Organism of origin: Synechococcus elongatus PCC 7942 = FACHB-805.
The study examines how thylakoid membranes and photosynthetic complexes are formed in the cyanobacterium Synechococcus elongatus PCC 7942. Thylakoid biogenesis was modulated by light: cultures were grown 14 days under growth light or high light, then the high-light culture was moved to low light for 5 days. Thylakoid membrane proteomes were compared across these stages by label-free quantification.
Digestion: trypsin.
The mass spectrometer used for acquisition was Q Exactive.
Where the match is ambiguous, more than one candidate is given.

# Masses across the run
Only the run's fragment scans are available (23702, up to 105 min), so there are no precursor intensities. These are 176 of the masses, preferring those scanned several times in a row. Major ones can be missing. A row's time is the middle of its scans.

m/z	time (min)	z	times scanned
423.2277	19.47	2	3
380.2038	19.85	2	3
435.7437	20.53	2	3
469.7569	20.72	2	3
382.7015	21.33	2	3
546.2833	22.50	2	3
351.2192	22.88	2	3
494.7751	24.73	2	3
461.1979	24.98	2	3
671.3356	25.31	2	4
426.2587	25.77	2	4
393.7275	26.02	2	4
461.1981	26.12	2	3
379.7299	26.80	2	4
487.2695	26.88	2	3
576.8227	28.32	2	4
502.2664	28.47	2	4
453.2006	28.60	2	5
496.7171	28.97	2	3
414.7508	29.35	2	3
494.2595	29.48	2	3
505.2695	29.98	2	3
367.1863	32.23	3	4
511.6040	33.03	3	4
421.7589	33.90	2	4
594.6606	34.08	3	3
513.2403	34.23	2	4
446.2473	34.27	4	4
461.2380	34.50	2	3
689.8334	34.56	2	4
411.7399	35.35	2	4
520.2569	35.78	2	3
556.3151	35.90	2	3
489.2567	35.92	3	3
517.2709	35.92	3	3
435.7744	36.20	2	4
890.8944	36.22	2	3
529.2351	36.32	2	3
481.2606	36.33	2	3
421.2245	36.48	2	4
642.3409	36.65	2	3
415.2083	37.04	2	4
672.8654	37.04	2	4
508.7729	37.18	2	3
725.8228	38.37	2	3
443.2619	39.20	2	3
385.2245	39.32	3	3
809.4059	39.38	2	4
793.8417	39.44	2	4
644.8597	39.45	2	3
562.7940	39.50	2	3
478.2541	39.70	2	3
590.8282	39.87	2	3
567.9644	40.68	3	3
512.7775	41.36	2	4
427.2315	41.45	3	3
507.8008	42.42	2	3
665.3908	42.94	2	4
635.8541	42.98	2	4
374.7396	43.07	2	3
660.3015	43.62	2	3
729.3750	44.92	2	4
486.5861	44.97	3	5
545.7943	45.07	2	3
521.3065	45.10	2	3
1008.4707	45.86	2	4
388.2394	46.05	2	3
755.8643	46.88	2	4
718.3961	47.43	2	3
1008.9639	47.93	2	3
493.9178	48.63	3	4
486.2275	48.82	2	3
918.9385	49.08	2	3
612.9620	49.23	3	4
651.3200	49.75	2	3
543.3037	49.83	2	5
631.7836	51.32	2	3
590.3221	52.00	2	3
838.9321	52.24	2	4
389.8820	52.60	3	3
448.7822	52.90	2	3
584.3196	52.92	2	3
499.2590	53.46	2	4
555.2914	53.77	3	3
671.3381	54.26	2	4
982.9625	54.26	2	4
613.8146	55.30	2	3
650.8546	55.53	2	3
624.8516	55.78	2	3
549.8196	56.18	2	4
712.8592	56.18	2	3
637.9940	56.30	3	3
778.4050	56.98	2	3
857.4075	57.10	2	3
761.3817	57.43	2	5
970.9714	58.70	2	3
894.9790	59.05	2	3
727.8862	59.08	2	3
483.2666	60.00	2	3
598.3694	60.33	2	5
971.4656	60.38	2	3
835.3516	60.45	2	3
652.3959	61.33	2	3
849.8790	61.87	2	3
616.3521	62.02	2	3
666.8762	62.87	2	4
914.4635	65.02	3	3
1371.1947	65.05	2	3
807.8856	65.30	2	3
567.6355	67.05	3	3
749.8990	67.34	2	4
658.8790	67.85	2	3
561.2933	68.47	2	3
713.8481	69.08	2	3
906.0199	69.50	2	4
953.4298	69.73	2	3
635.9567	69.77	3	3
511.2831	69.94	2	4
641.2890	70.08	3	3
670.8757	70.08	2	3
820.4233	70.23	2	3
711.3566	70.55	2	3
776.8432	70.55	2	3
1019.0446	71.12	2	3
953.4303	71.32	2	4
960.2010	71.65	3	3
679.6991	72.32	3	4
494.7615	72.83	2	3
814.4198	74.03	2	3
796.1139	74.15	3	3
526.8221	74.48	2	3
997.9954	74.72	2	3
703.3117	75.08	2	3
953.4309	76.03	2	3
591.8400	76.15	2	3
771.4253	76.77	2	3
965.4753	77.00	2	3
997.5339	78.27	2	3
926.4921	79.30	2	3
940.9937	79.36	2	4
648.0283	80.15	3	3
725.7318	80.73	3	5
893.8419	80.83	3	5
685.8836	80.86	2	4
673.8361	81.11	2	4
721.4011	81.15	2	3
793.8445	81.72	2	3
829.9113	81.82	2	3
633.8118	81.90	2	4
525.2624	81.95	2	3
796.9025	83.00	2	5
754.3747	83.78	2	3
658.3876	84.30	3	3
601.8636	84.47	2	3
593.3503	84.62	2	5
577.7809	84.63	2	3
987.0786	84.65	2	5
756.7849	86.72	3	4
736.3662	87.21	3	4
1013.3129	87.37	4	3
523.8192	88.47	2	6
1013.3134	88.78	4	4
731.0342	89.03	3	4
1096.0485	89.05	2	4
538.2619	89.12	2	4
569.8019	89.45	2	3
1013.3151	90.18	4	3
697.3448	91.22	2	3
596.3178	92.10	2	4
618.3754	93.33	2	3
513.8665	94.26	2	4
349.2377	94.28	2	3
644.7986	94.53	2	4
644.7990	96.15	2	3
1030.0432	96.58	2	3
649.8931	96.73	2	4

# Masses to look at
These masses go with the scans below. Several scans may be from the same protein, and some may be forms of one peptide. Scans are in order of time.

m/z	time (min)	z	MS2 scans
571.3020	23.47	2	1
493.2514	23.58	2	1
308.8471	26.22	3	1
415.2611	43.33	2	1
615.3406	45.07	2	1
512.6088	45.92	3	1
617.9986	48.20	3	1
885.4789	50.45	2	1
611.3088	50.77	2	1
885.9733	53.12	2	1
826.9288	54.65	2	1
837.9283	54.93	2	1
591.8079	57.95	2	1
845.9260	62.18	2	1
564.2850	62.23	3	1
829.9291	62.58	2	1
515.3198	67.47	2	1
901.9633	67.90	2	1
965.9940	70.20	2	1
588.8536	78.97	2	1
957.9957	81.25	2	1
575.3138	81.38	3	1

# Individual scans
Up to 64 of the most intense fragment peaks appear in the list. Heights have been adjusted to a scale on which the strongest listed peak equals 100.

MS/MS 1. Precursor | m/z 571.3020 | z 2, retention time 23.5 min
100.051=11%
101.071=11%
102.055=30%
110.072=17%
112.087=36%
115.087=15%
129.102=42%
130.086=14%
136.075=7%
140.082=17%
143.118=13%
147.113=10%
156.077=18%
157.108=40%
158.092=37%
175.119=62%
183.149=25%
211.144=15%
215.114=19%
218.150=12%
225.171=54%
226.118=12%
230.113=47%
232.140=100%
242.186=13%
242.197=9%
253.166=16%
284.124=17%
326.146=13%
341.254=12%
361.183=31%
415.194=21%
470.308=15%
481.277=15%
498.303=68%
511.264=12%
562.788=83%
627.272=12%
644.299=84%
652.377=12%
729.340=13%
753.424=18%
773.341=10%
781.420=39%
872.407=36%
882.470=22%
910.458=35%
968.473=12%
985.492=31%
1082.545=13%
Candidate: RIVEPGEEGR (very strong)
From: Probable transcriptional regulator ycf27 (Synpcc7942_1453, Q31N86)
Peak identities: 232.140 -> y2, 644.299 -> y6, 562.788 -> parent-NH3^2, 498.303 -> b4, 175.119 -> y1, 157.108 -> y1-H2O, 781.420 -> b7, 158.092 -> y1-NH3, 872.407 -> y8, 112.087 -> immonium R-NH3, 910.458 -> b8, 985.492 -> y9, 361.183 -> y3, 102.055 -> immonium E, 882.470 -> a8, 215.114 -> y2-NH3, 753.424 -> a7, 284.124 -> int EPG, 253.166 -> b2-NH3, 470.308 -> a4, 481.277 -> b4-NH3, 652.377 -> b6, 968.473 -> y9-NH3, 627.272 -> y6-NH3, 773.341 -> y7, 242.197 -> a2

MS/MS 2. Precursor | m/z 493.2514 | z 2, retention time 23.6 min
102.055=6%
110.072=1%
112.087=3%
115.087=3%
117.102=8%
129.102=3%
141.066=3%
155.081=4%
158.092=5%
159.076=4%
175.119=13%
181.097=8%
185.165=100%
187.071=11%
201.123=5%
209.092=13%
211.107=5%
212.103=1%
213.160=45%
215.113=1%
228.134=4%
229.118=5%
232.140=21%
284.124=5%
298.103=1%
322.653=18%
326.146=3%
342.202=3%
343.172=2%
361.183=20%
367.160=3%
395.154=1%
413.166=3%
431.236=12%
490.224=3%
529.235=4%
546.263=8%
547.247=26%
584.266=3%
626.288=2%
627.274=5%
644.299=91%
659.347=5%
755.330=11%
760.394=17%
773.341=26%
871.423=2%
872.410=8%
Against scan 1, this peptide measures about 156.10 Da lighter. The peaks in common include that scan's y1, y2, y3, y6, y7 and y8. Shifted by that mass: that scan's b4 to 342.202 (b3 here).
Candidate: IVEPGEEGR (very strong)
From: Probable transcriptional regulator ycf27 (Synpcc7942_1453, Q31N86)
Peak identities: 185.165 -> a2, 644.299 -> y6, 213.160 -> b2, 547.247 -> y5, 773.341 -> y7, 232.140 -> y2, 361.183 -> y3, 322.653 -> y6^2, 175.119 -> y1, 187.071 -> int GE, 755.330 -> y7-H2O, 872.410 -> y8, 102.055 -> immonium E, 229.118 -> int VE, 284.124 -> int EPG, 158.092 -> y1-NH3, 627.274 -> y6-NH3, 211.107 -> int VE-H2O, 201.123 -> int VE-CO, 159.076 -> int GE-CO, 155.081 -> int PG, 529.235 -> y5-H2O, 413.166 -> int EPGE, 112.087 -> immonium R-NH3, 490.224 -> y4, 342.202 -> b3, 626.288 -> y6-H2O, 343.172 -> y3-H2O, 215.113 -> y2-NH3

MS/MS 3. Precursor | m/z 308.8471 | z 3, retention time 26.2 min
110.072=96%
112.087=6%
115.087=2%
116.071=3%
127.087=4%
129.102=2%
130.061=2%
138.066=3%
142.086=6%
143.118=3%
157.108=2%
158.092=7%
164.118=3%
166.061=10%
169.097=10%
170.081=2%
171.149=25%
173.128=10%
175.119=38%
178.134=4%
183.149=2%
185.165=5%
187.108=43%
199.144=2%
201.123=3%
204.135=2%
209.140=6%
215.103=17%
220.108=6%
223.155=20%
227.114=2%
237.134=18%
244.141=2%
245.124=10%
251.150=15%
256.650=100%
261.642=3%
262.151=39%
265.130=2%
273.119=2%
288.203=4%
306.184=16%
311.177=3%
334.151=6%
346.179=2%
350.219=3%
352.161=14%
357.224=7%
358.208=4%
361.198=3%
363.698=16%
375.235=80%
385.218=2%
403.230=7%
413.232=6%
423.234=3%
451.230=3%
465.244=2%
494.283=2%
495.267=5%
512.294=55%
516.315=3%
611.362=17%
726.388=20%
Candidate: VVDVHISR (very strong)
From: Probable transcriptional regulator ycf27 (Synpcc7942_1453, Q31N86)
Peak identities: 256.650 -> y4^2, 110.072 -> immonium H, 375.235 -> y3, 512.294 -> y4, 187.108 -> int VD-CO, 262.151 -> y2, 175.119 -> y1, 171.149 -> a2, 223.155 -> int HI-CO, 726.388 -> y6, 237.134 -> int VH, 215.103 -> int VD, 611.362 -> y5, 363.698 -> y6^2, 306.184 -> y5^2, 251.150 -> int HI, 352.161 -> int DVH, 245.124 -> y2-NH3, 173.128 -> int IS-CO, 158.092 -> y1-NH3, 357.224 -> y3-H2O, 209.140 -> int VH-CO, 112.087 -> immonium R-NH3, 495.267 -> y4-NH3, 358.208 -> y3-NH3, 201.123 -> int IS, 350.219 -> int VHI, 451.230 -> int VDVH, 199.144 -> b2, 494.283 -> y4-H2O, 465.244 -> int DVHI, 244.141 -> y2-H2O, 157.108 -> y1-H2O

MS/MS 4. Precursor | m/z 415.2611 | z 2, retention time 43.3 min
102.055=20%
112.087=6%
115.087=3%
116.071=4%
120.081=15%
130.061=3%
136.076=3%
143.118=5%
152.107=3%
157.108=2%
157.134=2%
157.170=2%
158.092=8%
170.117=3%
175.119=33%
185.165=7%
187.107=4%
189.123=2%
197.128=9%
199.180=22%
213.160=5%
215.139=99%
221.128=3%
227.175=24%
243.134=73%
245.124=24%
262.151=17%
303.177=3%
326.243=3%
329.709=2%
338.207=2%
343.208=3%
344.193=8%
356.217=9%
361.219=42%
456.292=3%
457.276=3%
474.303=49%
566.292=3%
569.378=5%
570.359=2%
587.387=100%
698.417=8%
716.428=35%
Candidate: LELLVSR (very strong)
From: Probable transcriptional regulator ycf27 (Synpcc7942_1453, Q31N86)
Peak identities: 587.387 -> y5, 215.139 -> a2, 243.134 -> b2, 474.303 -> y4, 361.219 -> y3, 716.428 -> y6, 175.119 -> y1, 227.175 -> int LL, 245.124 -> y2-NH3, 199.180 -> int LL-CO, 102.055 -> immonium E, 262.151 -> y2, 356.217 -> b3, 158.092 -> y1-NH3, 344.193 -> y3-NH3, 698.417 -> y6-H2O, 185.165 -> int LV-CO, 112.087 -> immonium R-NH3, 569.378 -> y5-H2O, 213.160 -> int LV, 187.107 -> int VS, 457.276 -> y4-NH3, 326.243 -> int LLV, 456.292 -> y4-H2O, 343.208 -> y3-H2O, 570.359 -> y5-NH3, 338.207 -> b3-H2O, 157.108 -> y1-H2O

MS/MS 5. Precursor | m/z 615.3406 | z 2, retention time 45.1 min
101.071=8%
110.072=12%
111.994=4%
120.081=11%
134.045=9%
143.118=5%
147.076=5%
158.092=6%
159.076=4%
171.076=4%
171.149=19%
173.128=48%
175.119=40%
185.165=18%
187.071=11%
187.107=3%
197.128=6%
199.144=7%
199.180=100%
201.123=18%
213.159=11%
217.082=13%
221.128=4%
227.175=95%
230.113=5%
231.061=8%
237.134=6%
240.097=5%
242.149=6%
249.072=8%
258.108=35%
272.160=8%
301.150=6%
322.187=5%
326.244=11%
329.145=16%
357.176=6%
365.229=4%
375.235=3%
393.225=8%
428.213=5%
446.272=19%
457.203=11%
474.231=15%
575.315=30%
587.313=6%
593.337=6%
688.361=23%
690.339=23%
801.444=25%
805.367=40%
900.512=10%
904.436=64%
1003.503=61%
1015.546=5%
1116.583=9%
Candidate: ILVVDDEASIR (very strong)
From: Probable transcriptional regulator ycf27 (Synpcc7942_1453, Q31N86)
Peak identities: 199.180 -> a2, 227.175 -> b2, 904.436 -> y8, 1003.503 -> y9, 173.128 -> int SI-CO, 175.119 -> y1, 805.367 -> y7, 575.315 -> y5, 690.339 -> y6, 171.149 -> int VV-CO, 446.272 -> y4, 201.123 -> int SI, 185.165 -> int LV-CO, 213.159 -> int LV, 326.244 -> b3, 1116.583 -> y10, 231.061 -> int DD, 272.160 -> int ASI, 199.144 -> int VV, 158.092 -> y1-NH3, 159.076 -> int AS, 375.235 -> y3

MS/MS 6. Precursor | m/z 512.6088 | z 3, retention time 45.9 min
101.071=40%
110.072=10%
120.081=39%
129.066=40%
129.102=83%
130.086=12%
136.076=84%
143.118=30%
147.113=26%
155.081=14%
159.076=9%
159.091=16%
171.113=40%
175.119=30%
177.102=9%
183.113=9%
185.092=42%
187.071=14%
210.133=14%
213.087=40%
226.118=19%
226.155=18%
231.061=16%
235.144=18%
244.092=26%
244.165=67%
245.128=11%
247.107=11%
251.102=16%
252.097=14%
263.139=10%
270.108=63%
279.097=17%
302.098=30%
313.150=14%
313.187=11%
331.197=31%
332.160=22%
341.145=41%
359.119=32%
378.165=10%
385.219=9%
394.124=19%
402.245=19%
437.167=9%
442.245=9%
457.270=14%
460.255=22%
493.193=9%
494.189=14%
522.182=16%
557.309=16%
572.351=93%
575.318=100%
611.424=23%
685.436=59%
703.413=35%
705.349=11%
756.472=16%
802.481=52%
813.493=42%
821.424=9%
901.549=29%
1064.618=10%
Candidate: LGADDYVVKPFSPK (very strong)
From: Probable transcriptional regulator ycf27 (Synpcc7942_1453, Q31N86)
Peak identities: 575.318 -> y5, 136.076 -> immonium Y, 129.102 -> y1-H2O, 244.165 -> y2, 802.481 -> y7, 171.113 -> b2, 120.081 -> immonium F, 703.413 -> y6, 359.119 -> int GADD, 331.197 -> y3, 302.098 -> int ADD, 143.118 -> a2, 901.549 -> y8, 244.092 -> int GAD, 147.113 -> y1, 332.160 -> int PFS, 460.255 -> y4-H2O, 394.124 -> int DDY, 226.155 -> y2-H2O, 557.309 -> y5-H2O, 130.086 -> y1-NH3, 313.187 -> y3-H2O, 1064.618 -> y9, 378.165 -> int DYV, 493.193 -> int DDYV

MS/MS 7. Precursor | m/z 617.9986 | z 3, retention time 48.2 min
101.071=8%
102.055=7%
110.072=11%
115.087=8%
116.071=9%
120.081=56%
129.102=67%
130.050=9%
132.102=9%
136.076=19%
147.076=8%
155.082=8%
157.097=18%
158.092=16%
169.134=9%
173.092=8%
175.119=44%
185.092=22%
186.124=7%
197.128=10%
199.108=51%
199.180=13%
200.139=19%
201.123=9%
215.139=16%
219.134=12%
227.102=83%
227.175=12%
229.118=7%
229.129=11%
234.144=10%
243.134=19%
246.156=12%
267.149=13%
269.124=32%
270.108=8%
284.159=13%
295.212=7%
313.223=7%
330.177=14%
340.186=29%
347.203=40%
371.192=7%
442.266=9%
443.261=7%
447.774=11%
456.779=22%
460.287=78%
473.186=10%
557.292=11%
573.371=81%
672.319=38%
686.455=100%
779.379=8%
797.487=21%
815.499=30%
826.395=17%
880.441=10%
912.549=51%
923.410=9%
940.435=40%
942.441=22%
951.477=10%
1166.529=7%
Candidate: AKLEDDPGNPELILTAR (very strong)
From: Probable transcriptional regulator ycf27 (Synpcc7942_1453, Q31N86)
Peak identities: 686.455 -> y6, 227.102 -> int PE, 573.371 -> y5, 460.287 -> y4, 199.108 -> int PE-CO, 912.549 -> y8, 175.119 -> y1, 940.435 -> b9, 347.203 -> y3, 672.319 -> b6, 269.124 -> int PGN, 815.499 -> y7, 340.186 -> int PEL, 456.779 -> y8^2, 797.487 -> y7-H2O, 200.139 -> b2, 243.134 -> int LE, 826.395 -> b8, 215.139 -> int LT, 158.092 -> y1-NH3, 330.177 -> y3-NH3, 199.180 -> int LI-CO, 227.175 -> int LI, 246.156 -> y2, 229.129 -> y2-NH3, 447.774 -> y8-H2O^2, 557.292 -> b5, 197.128 -> int LT-H2O, 473.186 -> int LEDD, 442.266 -> b4, 923.410 -> b9-NH3, 155.082 -> int PG, 173.092 -> int TA, 270.108 -> int DPG, 443.261 -> y4-NH3, 1166.529 -> b11, 102.055 -> immonium E, 313.223 -> b3, 295.212 -> b3-H2O

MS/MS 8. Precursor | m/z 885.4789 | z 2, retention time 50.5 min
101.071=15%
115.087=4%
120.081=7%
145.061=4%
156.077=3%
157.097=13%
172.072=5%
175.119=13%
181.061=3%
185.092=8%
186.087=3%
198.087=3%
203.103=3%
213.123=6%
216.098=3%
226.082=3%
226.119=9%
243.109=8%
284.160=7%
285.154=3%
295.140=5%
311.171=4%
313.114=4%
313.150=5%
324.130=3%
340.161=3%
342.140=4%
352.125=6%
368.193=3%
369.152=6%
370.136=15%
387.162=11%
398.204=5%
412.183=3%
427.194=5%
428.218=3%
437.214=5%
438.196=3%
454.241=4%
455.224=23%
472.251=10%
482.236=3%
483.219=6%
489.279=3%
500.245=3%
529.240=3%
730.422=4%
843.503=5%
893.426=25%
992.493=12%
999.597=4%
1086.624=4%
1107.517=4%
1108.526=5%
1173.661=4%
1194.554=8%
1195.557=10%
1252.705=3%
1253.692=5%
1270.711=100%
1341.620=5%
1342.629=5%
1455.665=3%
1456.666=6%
Candidate: SGANGIPSSGVIQINSIR (very strong)
From: Probable transcriptional regulator ycf27 (Synpcc7942_1453, Q31N86)
Peak identities: 1270.711 -> y12, 370.136 -> b5-NH3, 101.071 -> immonium Q, 157.097 -> int GV, 175.119 -> y1, 387.162 -> b5, 472.251 -> y4-NH3, 243.109 -> int GAN, 369.152 -> b5-H2O, 483.219 -> b6-NH3, 1253.692 -> y12-NH3, 843.503 -> y7, 172.072 -> int NG, 1086.624 -> y10, 999.597 -> y9, 145.061 -> b2, 313.114 -> b4-NH3, 730.422 -> y6, 1173.661 -> y11, 285.154 -> int NGI, 489.279 -> y4, 482.236 -> b6-H2O, 198.087 -> b3-H2O, 216.098 -> b3, 500.245 -> b6, 186.087 -> int AN, 1252.705 -> y12-H2O
Probable second peptide in the scan: SPQNFSDVPSNYWAR (2+, m/z 884.40): 185.092 -> b2, 313.150 -> b3, 427.194 -> b4, 893.426 -> y7, 992.493 -> y8, 1107.517 -> y9, 1194.554 -> y10, 1341.620 -> y11, 1455.665 -> y12

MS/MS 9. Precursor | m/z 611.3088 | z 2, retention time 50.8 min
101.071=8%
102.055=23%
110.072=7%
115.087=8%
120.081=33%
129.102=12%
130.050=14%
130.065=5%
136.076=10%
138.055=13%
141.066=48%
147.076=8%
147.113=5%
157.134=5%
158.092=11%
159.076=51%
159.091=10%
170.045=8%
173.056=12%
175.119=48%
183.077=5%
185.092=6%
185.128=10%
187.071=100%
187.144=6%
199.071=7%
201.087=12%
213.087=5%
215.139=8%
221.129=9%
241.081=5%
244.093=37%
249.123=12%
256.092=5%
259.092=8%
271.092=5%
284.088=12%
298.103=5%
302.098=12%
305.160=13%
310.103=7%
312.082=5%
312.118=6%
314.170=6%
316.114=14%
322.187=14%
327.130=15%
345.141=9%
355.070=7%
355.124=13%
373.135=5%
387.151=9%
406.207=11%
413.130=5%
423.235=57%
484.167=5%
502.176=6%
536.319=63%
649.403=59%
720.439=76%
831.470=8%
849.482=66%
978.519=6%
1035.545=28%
Candidate: ADGEEALITFR (very strong)
From: Probable transcriptional regulator ycf27 (Synpcc7942_1453, Q31N86)
Peak identities: 187.071 -> b2, 720.439 -> y6, 849.482 -> y7, 536.319 -> y4, 649.403 -> y5, 423.235 -> y3, 159.076 -> a2, 175.119 -> y1, 244.093 -> b3, 120.081 -> immonium F, 1035.545 -> y9, 102.055 -> immonium E, 322.187 -> y2, 316.114 -> int GEE, 355.124 -> b4-H2O, 305.160 -> y2-NH3, 201.087 -> int EA, 249.123 -> int TF, 173.056 -> int DG, 302.098 -> int DGE, 284.088 -> int DGE-H2O, 158.092 -> y1-NH3, 406.207 -> y3-NH3, 185.128 -> int AL, 345.141 -> a4, 387.151 -> int GEEA, 221.129 -> int TF-CO, 215.139 -> int IT, 831.470 -> y7-H2O, 259.092 -> int EE, 978.519 -> y8, 502.176 -> b5, 314.170 -> int EAL, 187.144 -> int IT-CO, 241.081 -> int EE-H2O, 183.077 -> int EA-H2O, 157.134 -> int AL-CO, 373.135 -> b4, 484.167 -> b5-H2O, 298.103 -> int GEE-H2O

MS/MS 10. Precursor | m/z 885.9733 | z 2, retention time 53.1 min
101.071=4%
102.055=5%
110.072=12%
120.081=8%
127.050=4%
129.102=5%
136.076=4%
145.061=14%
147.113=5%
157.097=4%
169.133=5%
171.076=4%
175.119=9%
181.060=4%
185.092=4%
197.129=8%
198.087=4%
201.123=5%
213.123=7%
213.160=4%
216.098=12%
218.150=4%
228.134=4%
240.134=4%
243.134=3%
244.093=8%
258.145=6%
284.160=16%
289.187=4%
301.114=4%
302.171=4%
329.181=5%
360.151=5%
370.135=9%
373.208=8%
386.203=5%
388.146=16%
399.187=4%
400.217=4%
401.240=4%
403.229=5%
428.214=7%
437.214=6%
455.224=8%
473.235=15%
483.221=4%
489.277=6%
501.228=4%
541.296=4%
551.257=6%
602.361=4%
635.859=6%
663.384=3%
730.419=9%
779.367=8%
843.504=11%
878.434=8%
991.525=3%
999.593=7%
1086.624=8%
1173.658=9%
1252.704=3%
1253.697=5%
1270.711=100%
Relative to scan 8, this peptide measures about 0.99 Da heavier. Recurring here: that scan's y1, y4, y6, y7, y9, y10, y11 and y12. Moved by the same mass: that scan's b5 to 388.146, b6 to 501.228.
Candidate: SGAN(+0.98)GIPSSGVIQINSIR (very strong)
From: Probable transcriptional regulator ycf27 (Synpcc7942_1453, Q31N86)
Peak identities: 1270.711 -> y12, 388.146 -> b5, 473.235 -> a6, 145.061 -> b2, 216.098 -> b3, 843.504 -> y7, 1173.658 -> y11, 730.419 -> y6, 175.119 -> y1, 370.135 -> b5-H2O, 1086.624 -> y10, 244.093 -> int GAN(+0.98), 999.593 -> y9, 428.214 -> int PSSGV, 489.277 -> y4, 635.859 -> y12^2, 1253.697 -> y12-H2O 13C, 129.102 -> int GV-CO, 360.151 -> a5, 201.123 -> int SI, 602.361 -> y5, 185.092 -> int PS, 483.221 -> b6-H2O, 301.114 -> int GAN(+0.98)G, 157.097 -> int GV, 198.087 -> b3-H2O, 501.228 -> b6, 228.134 -> int IN, 541.296 -> int PSSGVI, 127.050 -> b2-H2O, 101.071 -> immonium Q, 213.160 -> int VI, 1252.704 -> y12-H2O

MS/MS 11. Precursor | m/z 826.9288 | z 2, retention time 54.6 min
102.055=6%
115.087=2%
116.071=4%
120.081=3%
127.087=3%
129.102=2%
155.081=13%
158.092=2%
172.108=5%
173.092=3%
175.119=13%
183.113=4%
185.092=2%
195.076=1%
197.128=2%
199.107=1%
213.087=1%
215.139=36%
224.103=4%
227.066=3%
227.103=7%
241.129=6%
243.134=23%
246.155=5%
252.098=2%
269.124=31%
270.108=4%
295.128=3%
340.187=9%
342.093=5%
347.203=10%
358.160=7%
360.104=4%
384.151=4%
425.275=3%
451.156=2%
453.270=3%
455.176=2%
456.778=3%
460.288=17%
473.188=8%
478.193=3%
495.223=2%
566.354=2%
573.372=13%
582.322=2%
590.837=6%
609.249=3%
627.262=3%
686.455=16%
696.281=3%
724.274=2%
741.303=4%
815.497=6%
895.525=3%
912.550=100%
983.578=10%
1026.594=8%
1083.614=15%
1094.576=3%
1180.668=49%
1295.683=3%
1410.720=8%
Compared with scan 7, the neutral mass is about 199.13 Da lighter. Recurring here: that scan's y2, y3, y4, y5, y6, y7, y8 and y8^2. Moved by the same mass: scan 7's b4 to 243.134 (b2 here), b5 to 358.160 (b3 here), b6 to 473.188 (b4 here), b8 to 627.262 (b6 here), b9 to 741.303 (b7 here).
Candidate: LEDDPGNPELILTAR (very strong)
From: Probable transcriptional regulator ycf27 (Synpcc7942_1453, Q31N86)
Peak identities: 912.550 -> y8, 1180.668 -> y11, 215.139 -> a2, 269.124 -> int PGN, 243.134 -> b2, 460.288 -> y4, 686.455 -> y6, 1083.614 -> y10, 155.081 -> int PG, 573.372 -> y5, 175.119 -> y1, 347.203 -> y3, 340.187 -> int PEL, 473.188 -> b4, 1026.594 -> y9, 1410.720 -> y13, 227.103 -> int PE, 358.160 -> b3, 815.497 -> y7, 102.055 -> immonium E, 590.837 -> y11^2, 342.093 -> int EDD-H2O, 246.155 -> y2, 741.303 -> b7, 360.104 -> int EDD, 270.108 -> int DPG, 384.151 -> int DPGN, 453.270 -> int PELI, 895.525 -> y8-NH3, 456.778 -> y8^2, 127.087 -> int PG-CO, 1295.683 -> y12, 627.262 -> b6, 609.249 -> b6-H2O, 173.092 -> int TA, 185.092 -> int DP-CO, 158.092 -> y1-NH3, 566.354 -> int PELIL, 724.274 -> b7-NH3, 455.176 -> b4-H2O, 582.322 -> y11-NH3^2, 213.087 -> int DP, 199.107 -> int PE-CO

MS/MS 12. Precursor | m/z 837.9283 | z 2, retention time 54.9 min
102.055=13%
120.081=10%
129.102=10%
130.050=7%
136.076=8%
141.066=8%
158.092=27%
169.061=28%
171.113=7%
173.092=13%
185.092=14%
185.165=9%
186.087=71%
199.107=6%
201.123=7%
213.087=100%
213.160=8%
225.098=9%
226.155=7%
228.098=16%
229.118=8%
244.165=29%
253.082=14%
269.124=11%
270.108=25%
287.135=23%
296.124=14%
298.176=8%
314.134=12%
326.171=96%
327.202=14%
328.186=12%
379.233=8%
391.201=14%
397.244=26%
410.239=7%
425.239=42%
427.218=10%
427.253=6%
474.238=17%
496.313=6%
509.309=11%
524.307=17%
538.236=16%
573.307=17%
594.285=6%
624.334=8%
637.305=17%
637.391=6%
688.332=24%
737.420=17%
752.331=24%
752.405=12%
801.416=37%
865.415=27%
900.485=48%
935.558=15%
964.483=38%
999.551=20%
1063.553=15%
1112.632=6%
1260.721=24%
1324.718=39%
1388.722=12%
Candidate: NATPDLVVLDVM(+15.99)M(+15.99)PK (very strong)
From: Probable transcriptional regulator ycf27 (Synpcc7942_1453, Q31N86)
Peak identities: 326.171 -> int PDL, 186.087 -> b2, 900.485 -> y8-CH4SO, 425.239 -> int PDLV, 1324.718 -> y12-CH4SO, 964.483 -> y8, 801.416 -> y7-CH4SO, 244.165 -> y2, 169.061 -> b2-NH3, 865.415 -> y7, 158.092 -> a2, 270.108 -> b3-NH3, 752.331 -> y6, 688.332 -> y6-CH4SO, 287.135 -> b3, 999.551 -> y9-CH4SO, 637.305 -> y5, 573.307 -> y5-CH4SO, 474.238 -> y4-CH4SO, 524.307 -> int PDLVV, 538.236 -> y4, 1063.553 -> y9, 327.202 -> y3-CH4SO, 296.124 -> int TPD-H2O, 391.201 -> y3, 1388.722 -> y12, 328.186 -> int DLV, 314.134 -> int TPD, 269.124 -> b3-H2O, 427.218 -> int TPDL, 129.102 -> y1-H2O, 226.155 -> y2-H2O, 1112.632 -> y10-CH4SO, 637.391 -> int PDLVVL, 594.285 -> b6-H2O, 427.253 -> int DLVV

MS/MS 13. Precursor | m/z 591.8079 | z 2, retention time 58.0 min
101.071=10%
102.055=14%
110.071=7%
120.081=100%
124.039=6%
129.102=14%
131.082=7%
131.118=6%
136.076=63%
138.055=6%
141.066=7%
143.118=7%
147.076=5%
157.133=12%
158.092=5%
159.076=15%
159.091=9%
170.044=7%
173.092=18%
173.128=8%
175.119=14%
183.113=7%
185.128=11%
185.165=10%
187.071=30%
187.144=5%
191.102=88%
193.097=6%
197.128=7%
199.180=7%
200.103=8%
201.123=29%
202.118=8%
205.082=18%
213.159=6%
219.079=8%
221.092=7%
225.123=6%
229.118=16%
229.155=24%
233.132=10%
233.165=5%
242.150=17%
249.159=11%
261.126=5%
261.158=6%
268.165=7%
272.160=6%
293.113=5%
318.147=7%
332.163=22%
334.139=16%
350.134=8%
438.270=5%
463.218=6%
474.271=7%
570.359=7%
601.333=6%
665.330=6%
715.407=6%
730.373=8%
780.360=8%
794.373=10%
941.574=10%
Candidate: LAM(+15.99)IGYEVVTA (very strong)
From: Probable transcriptional regulator ycf27 (Synpcc7942_1453, Q31N86)
Peak identities: 191.102 -> y2, 136.076 -> immonium Y, 332.163 -> b3, 173.092 -> y2-H2O, 102.055 -> immonium E, 157.133 -> a2, 185.128 -> b2, 794.373 -> b7, 730.373 -> b7-CH4SO, 350.134 -> int GYE, 268.165 -> b3-CH4SO, 318.147 -> int M(+15.99)IG, 272.160 -> y3-H2O, 463.218 -> int IGYE, 601.333 -> b6-CH4SO, 665.330 -> b6, 438.270 -> b5-CH4SO

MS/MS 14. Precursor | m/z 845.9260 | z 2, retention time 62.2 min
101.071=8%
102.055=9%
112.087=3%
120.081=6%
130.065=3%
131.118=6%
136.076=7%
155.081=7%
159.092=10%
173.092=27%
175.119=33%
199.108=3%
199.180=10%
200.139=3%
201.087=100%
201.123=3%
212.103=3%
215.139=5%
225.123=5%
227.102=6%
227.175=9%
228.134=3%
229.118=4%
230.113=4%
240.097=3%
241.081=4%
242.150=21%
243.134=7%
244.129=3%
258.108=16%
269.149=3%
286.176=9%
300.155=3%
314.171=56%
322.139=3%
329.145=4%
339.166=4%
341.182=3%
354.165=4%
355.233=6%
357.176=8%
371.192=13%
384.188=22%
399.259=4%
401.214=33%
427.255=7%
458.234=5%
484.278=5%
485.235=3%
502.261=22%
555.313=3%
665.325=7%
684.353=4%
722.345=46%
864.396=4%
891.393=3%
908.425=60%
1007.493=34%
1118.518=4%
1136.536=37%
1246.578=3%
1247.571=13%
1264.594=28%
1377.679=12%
Candidate: AEILQEVWGYTPER (very strong)
From: Probable transcriptional regulator ycf27 (Synpcc7942_1453, Q31N86)
Peak identities: 201.087 -> b2, 908.425 -> y7, 314.171 -> b3, 722.345 -> y6, 1136.536 -> y9, 1007.493 -> y8, 401.214 -> y3, 175.119 -> y1, 1264.594 -> y10, 173.092 -> a2, 384.188 -> y3-NH3, 502.261 -> y4, 242.150 -> int LQ, 258.108 -> int QE, 1247.571 -> y10-NH3, 371.192 -> int LQE, 1377.679 -> y11, 159.092 -> immonium W, 199.180 -> int IL-CO, 286.176 -> a3, 227.175 -> int IL, 102.055 -> immonium E, 357.176 -> int QEV, 101.071 -> immonium Q, 136.076 -> immonium Y, 665.325 -> y5, 243.134 -> int EI, 427.255 -> b4, 227.102 -> int PE, 355.233 -> int ILQ, 225.123 -> int EI-H2O, 484.278 -> int EILQ, 215.139 -> int EI-CO, 339.166 -> int QEV-H2O, 684.353 -> b6, 1118.518 -> y9-H2O, 399.259 -> a4, 229.118 -> int EV, 230.113 -> int QE-CO, 1246.578 -> y10-H2O, 201.123 -> int EV-CO, 199.108 -> int TP, 112.087 -> immonium R-NH3, 322.139 -> int GYT, 891.393 -> y7-NH3, 240.097 -> int QE-H2O, 555.313 -> b5, 485.235 -> y4-NH3

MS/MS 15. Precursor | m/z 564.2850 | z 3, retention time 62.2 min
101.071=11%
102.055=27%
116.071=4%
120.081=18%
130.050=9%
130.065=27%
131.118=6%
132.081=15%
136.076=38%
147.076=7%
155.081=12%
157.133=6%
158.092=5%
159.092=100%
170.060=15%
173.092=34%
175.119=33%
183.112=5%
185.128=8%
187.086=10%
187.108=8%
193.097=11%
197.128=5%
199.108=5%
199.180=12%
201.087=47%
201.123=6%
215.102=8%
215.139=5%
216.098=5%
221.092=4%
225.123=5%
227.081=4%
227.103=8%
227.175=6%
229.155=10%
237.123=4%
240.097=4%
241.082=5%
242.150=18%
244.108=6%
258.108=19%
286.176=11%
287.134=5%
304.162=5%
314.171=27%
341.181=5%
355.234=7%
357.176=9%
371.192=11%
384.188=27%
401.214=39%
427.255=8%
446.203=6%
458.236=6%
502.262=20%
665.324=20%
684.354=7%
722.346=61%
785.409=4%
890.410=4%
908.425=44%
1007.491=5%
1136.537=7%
Same neutral mass as scan 14, at another charge and at about the same time. The peaks in common include that scan's y1, y3, y4, y5, y6, y7, y8 and y9.
Candidate: AEILQEVWGYTPER (very strong)
From: Probable transcriptional regulator ycf27 (Synpcc7942_1453, Q31N86)
Peak identities: 159.092 -> immonium W, 722.346 -> y6, 201.087 -> b2, 908.425 -> y7, 401.214 -> y3, 136.076 -> immonium Y, 173.092 -> a2, 175.119 -> y1, 384.188 -> y3-NH3, 314.171 -> b3, 102.055 -> immonium E, 502.262 -> y4, 665.324 -> y5, 258.108 -> int QE, 242.150 -> int LQ, 199.180 -> int IL-CO, 193.097 -> int GY-CO, 286.176 -> a3, 371.192 -> int LQE, 101.071 -> immonium Q, 357.176 -> int QEV, 227.103 -> int PE, 427.255 -> b4, 355.234 -> int ILQ, 684.354 -> b6, 1136.537 -> y9, 446.203 -> y7-NH3^2, 227.175 -> int IL, 244.108 -> int WG, 199.108 -> int TP, 287.134 -> y2-NH3, 1007.491 -> y8, 158.092 -> y1-NH3, 304.162 -> y2, 240.097 -> int QE-H2O, 221.092 -> int GY, 890.410 -> y7-H2O

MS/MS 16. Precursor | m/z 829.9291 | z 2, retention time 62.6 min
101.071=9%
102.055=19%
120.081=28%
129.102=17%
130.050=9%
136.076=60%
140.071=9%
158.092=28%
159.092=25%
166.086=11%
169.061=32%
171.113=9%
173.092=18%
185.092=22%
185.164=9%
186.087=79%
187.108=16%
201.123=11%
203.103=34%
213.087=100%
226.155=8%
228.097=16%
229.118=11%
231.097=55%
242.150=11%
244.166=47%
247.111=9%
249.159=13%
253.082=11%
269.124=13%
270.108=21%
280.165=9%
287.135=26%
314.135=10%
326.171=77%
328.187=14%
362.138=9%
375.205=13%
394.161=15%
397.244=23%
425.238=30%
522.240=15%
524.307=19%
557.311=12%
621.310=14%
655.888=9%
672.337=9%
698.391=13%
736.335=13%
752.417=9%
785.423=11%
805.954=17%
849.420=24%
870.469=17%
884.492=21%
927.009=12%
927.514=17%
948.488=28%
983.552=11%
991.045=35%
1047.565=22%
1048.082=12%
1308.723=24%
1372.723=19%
Compared with scan 12, this peptide measures about 16.00 Da lighter. Shared peaks include scan 12's b2, b3 and y2. Moved by the same mass: scan 12's y3 to 375.205, y4 to 522.240, y5 to 621.310, y6 to 736.335, y7 to 849.420.
Candidate: NATPDLVVLDVM(+15.99)MPK (strong)
From: Probable transcriptional regulator ycf27 (Synpcc7942_1453, Q31N86)
Peak identities: 186.087 -> b2, 326.171 -> int PDL, 244.166 -> y2, 169.061 -> b2-NH3, 425.238 -> int PDLV, 158.092 -> a2, 948.488 -> y8, 287.135 -> b3, 1308.723 -> y12-CH4SO, 849.420 -> y7, 1047.565 -> y9, 884.492 -> y8-CH4SO, 270.108 -> b3-NH3, 524.307 -> int PDLVV, 1372.723 -> y12, 129.102 -> y1-H2O, 522.240 -> y4, 621.310 -> y5, 328.187 -> int DLV, 269.124 -> b3-H2O, 736.335 -> y6, 375.205 -> y3, 557.311 -> y5-CH4SO, 785.423 -> y7-CH4SO, 983.552 -> y9-CH4SO, 314.135 -> int TPD, 672.337 -> y6-CH4SO, 362.138 -> int DVM(+15.99), 226.155 -> y2-H2O

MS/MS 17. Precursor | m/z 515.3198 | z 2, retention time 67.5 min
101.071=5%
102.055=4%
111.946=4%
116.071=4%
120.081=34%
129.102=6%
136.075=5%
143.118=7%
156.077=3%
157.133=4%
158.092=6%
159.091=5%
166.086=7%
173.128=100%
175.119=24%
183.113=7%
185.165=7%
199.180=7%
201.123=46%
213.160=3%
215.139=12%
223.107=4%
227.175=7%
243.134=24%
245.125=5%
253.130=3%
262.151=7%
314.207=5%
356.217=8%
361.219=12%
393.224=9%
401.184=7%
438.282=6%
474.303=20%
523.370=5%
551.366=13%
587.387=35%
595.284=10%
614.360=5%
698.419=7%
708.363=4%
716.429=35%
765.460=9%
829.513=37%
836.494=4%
Compared with scan 4, this peptide measures about 200.12 Da heavier. Recurring here: scan 4's y1, y2, y3, y4, y5 and y6.
Candidate: SLLELLVSR (very strong)
From: Probable transcriptional regulator ycf27 (Synpcc7942_1453, Q31N86)
Peak identities: 173.128 -> a2, 201.123 -> b2, 829.513 -> y7, 587.387 -> y5, 716.429 -> y6, 175.119 -> y1, 243.134 -> int LE, 474.303 -> y4, 215.139 -> int LE-CO, 361.219 -> y3, 356.217 -> int LLE, 227.175 -> int LL, 199.180 -> int LL-CO, 698.419 -> y6-H2O, 262.151 -> y2, 183.113 -> b2-H2O, 185.165 -> int LV-CO, 158.092 -> y1-NH3, 245.125 -> y2-NH3, 314.207 -> b3, 102.055 -> immonium E, 213.160 -> int LV

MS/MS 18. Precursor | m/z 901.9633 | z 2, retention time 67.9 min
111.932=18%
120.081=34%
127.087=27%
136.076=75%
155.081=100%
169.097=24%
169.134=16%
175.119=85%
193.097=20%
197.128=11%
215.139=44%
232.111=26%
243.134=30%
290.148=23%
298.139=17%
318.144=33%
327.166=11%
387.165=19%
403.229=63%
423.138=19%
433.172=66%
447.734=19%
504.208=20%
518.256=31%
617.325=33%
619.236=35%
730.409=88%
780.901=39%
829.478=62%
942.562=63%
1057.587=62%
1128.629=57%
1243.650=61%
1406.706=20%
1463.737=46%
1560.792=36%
Candidate: IEPGYDADLVLVDLDR (very strong)
From: Dihydroorotase, multifunctional complex type (Synpcc7942_0488, Q31QZ9)
Peak identities: 155.081 -> int PG, 730.409 -> y6, 175.119 -> y1, 136.076 -> immonium Y, 433.172 -> int PGYD, 403.229 -> y3, 942.562 -> y8, 1057.587 -> y9, 829.478 -> y7, 1243.650 -> y11, 1128.629 -> y10, 1463.737 -> y13, 215.139 -> a2, 780.901 -> y14^2, 1560.792 -> y14, 619.236 -> int PGYDAD, 318.144 -> int PGY, 617.325 -> y5, 518.256 -> y4, 243.134 -> b2, 127.087 -> int PG-CO, 290.148 -> y2, 504.208 -> int PGYDA, 1406.706 -> y12

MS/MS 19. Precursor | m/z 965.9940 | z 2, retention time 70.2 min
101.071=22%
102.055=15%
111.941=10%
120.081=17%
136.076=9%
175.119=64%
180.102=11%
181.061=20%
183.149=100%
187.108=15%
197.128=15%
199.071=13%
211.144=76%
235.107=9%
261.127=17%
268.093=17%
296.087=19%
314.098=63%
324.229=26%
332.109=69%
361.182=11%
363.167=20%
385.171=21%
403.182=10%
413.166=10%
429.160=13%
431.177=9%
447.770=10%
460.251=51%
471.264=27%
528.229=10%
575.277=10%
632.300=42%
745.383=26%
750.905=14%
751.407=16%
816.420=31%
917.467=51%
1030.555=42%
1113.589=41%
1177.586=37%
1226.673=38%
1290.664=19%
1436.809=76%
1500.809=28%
Candidate: ESDVPIIM(+15.99)LTALGDVADR (very strong)
From: Probable transcriptional regulator ycf27 (Synpcc7942_1453, Q31N86)
Peak identities: 183.149 -> int PI-CO, 211.144 -> int PI, 1436.809 -> y14-CH4SO, 332.109 -> b3, 175.119 -> y1, 314.098 -> b3-H2O, 460.251 -> y4, 917.467 -> y9, 1030.555 -> y10, 632.300 -> y6, 1113.589 -> y11-CH4SO, 1226.673 -> y12-CH4SO, 1177.586 -> y11, 816.420 -> y8, 1500.809 -> y14, 471.264 -> int PIIM(+15.99), 324.229 -> int PII, 745.383 -> y7, 1290.664 -> y12, 261.127 -> int IM(+15.99), 751.407 -> y14^2 13C, 102.055 -> a1, 197.128 -> int VP, 750.905 -> y14^2, 199.071 -> b2-H2O, 361.182 -> y3, 413.166 -> b4-H2O, 403.182 -> a4, 575.277 -> y5, 528.229 -> b5, 431.177 -> b4

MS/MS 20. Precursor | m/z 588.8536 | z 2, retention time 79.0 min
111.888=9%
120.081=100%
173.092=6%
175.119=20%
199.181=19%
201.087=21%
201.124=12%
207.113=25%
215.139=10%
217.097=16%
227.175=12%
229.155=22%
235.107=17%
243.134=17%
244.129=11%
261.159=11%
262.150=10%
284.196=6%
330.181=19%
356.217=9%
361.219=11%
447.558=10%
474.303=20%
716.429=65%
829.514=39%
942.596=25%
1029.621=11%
Relative to scan 17, the neutral mass is about 147.07 Da heavier. Shared peaks include that scan's y1, y2, y3, y4, y6 and y7.
Candidate: FSLLELLVSR (very strong)
From: Probable transcriptional regulator ycf27 (Synpcc7942_1453, Q31N86)
Peak identities: 120.081 -> immonium F, 716.429 -> y6, 829.514 -> y7, 207.113 -> a2, 942.596 -> y8, 474.303 -> y4, 175.119 -> y1, 199.181 -> int LL-CO, 330.181 -> b3-H2O, 243.134 -> int LE, 235.107 -> b2, 217.097 -> b2-H2O, 201.124 -> int SL, 227.175 -> int LL, 1029.621 -> y9, 361.219 -> y3, 215.139 -> int LE-CO, 262.150 -> y2, 356.217 -> int LLE

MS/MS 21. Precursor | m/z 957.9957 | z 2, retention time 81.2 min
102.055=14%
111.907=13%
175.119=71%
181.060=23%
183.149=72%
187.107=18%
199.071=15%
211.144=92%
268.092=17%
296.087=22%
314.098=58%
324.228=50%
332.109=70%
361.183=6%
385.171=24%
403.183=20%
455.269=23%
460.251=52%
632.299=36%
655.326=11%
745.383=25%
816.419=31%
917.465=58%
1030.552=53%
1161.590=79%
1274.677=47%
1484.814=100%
Against scan 19, the neutral mass is about 16.00 Da lighter. Shared peaks include scan 19's y1, y3, y4, y6, y7, y8, y9 and y10. Shifted by that mass: that scan's y11 to 1161.590, y12 to 1274.677, y14 to 1484.814.
Candidate: ESDVPIIMLTALGDVADR (very strong)
From: Probable transcriptional regulator ycf27 (Synpcc7942_1453, Q31N86)
Peak identities: 1484.814 -> y14, 211.144 -> int PI, 1161.590 -> y11, 183.149 -> int PI-CO, 175.119 -> y1, 332.109 -> b3, 314.098 -> b3-H2O, 917.465 -> y9, 1030.552 -> y10, 460.251 -> y4, 324.228 -> int PII, 1274.677 -> y12, 632.299 -> y6, 816.419 -> y8, 745.383 -> y7, 455.269 -> int PIIM, 199.071 -> b2-H2O, 102.055 -> a1, 361.183 -> y3

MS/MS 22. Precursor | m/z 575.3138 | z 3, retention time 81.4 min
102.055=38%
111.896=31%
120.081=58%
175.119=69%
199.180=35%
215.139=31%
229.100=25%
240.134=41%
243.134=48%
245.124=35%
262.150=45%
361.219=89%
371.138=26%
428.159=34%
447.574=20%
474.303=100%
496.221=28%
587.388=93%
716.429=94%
Compared with scan 20, the neutral mass is about 547.23 Da heavier. Shared peaks include scan 20's y1, y2, y3, y4 and y6.
Candidate: LTGM(+15.99)EFSLLELLVSR (very strong)
From: Probable transcriptional regulator ycf27 (Synpcc7942_1453, Q31N86)
Peak identities: 474.303 -> y4, 716.429 -> y6, 587.388 -> y5, 361.219 -> y3, 175.119 -> y1, 120.081 -> immonium F, 243.134 -> int LE, 262.150 -> y2, 102.055 -> immonium E, 245.124 -> y2-NH3, 215.139 -> b2

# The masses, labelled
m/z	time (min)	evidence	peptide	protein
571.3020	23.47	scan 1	RIVEPGEEGR	Probable transcriptional regulator ycf27 (Q31N86)
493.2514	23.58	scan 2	IVEPGEEGR	Probable transcriptional regulator ycf27 (Q31N86)
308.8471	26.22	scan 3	VVDVHISR	Probable transcriptional regulator ycf27 (Q31N86)
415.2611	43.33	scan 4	LELLVSR	Probable transcriptional regulator ycf27 (Q31N86)
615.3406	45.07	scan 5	ILVVDDEASIR	Probable transcriptional regulator ycf27 (Q31N86)
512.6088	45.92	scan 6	LGADDYVVKPFSPK	Probable transcriptional regulator ycf27 (Q31N86)
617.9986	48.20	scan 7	AKLEDDPGNPELILTAR	Probable transcriptional regulator ycf27 (Q31N86)
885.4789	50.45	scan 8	SGANGIPSSGVIQINSIR	Probable transcriptional regulator ycf27 (Q31N86)
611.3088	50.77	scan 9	ADGEEALITFR	Probable transcriptional regulator ycf27 (Q31N86)
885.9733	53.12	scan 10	SGAN(+0.98)GIPSSGVIQINSIR	Probable transcriptional regulator ycf27 (Q31N86)
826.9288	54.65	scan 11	LEDDPGNPELILTAR	Probable transcriptional regulator ycf27 (Q31N86)
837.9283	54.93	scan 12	NATPDLVVLDVM(+15.99)M(+15.99)PK	Probable transcriptional regulator ycf27 (Q31N86)
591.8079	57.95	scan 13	LAM(+15.99)IGYEVVTA	Probable transcriptional regulator ycf27 (Q31N86)
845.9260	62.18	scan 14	AEILQEVWGYTPER	Probable transcriptional regulator ycf27 (Q31N86)
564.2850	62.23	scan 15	AEILQEVWGYTPER	Probable transcriptional regulator ycf27 (Q31N86)
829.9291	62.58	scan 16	NATPDLVVLDVM(+15.99)MPK	Probable transcriptional regulator ycf27 (Q31N86)
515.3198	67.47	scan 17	SLLELLVSR	Probable transcriptional regulator ycf27 (Q31N86)
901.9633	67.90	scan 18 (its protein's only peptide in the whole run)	IEPGYDADLVLVDLDR	Dihydroorotase, multifunctional complex type (Q31QZ9) (rests on one peptide)
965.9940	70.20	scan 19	ESDVPIIM(+15.99)LTALGDVADR	Probable transcriptional regulator ycf27 (Q31N86)
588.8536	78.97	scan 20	FSLLELLVSR	Probable transcriptional regulator ycf27 (Q31N86)
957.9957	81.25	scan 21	ESDVPIIMLTALGDVADR	Probable transcriptional regulator ycf27 (Q31N86)
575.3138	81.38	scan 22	LTGM(+15.99)EFSLLELLVSR	Probable transcriptional regulator ycf27 (Q31N86)

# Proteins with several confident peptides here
- Scans 1, 2, 3, 4, 5, 6, 7, 8, 9, 10, 11, 12, 13, 14, 15, 16, 17, 19, 20, 21 and 22: 17 peptides of Probable transcriptional regulator ycf27 (Synpcc7942_1453, Q31N86). These scans cover residues 8-18, 25-61, 74-91, 97-110, 126-143, 160-174, 182-195, 201-208, 211-227 and 235-244 of its 244 residues.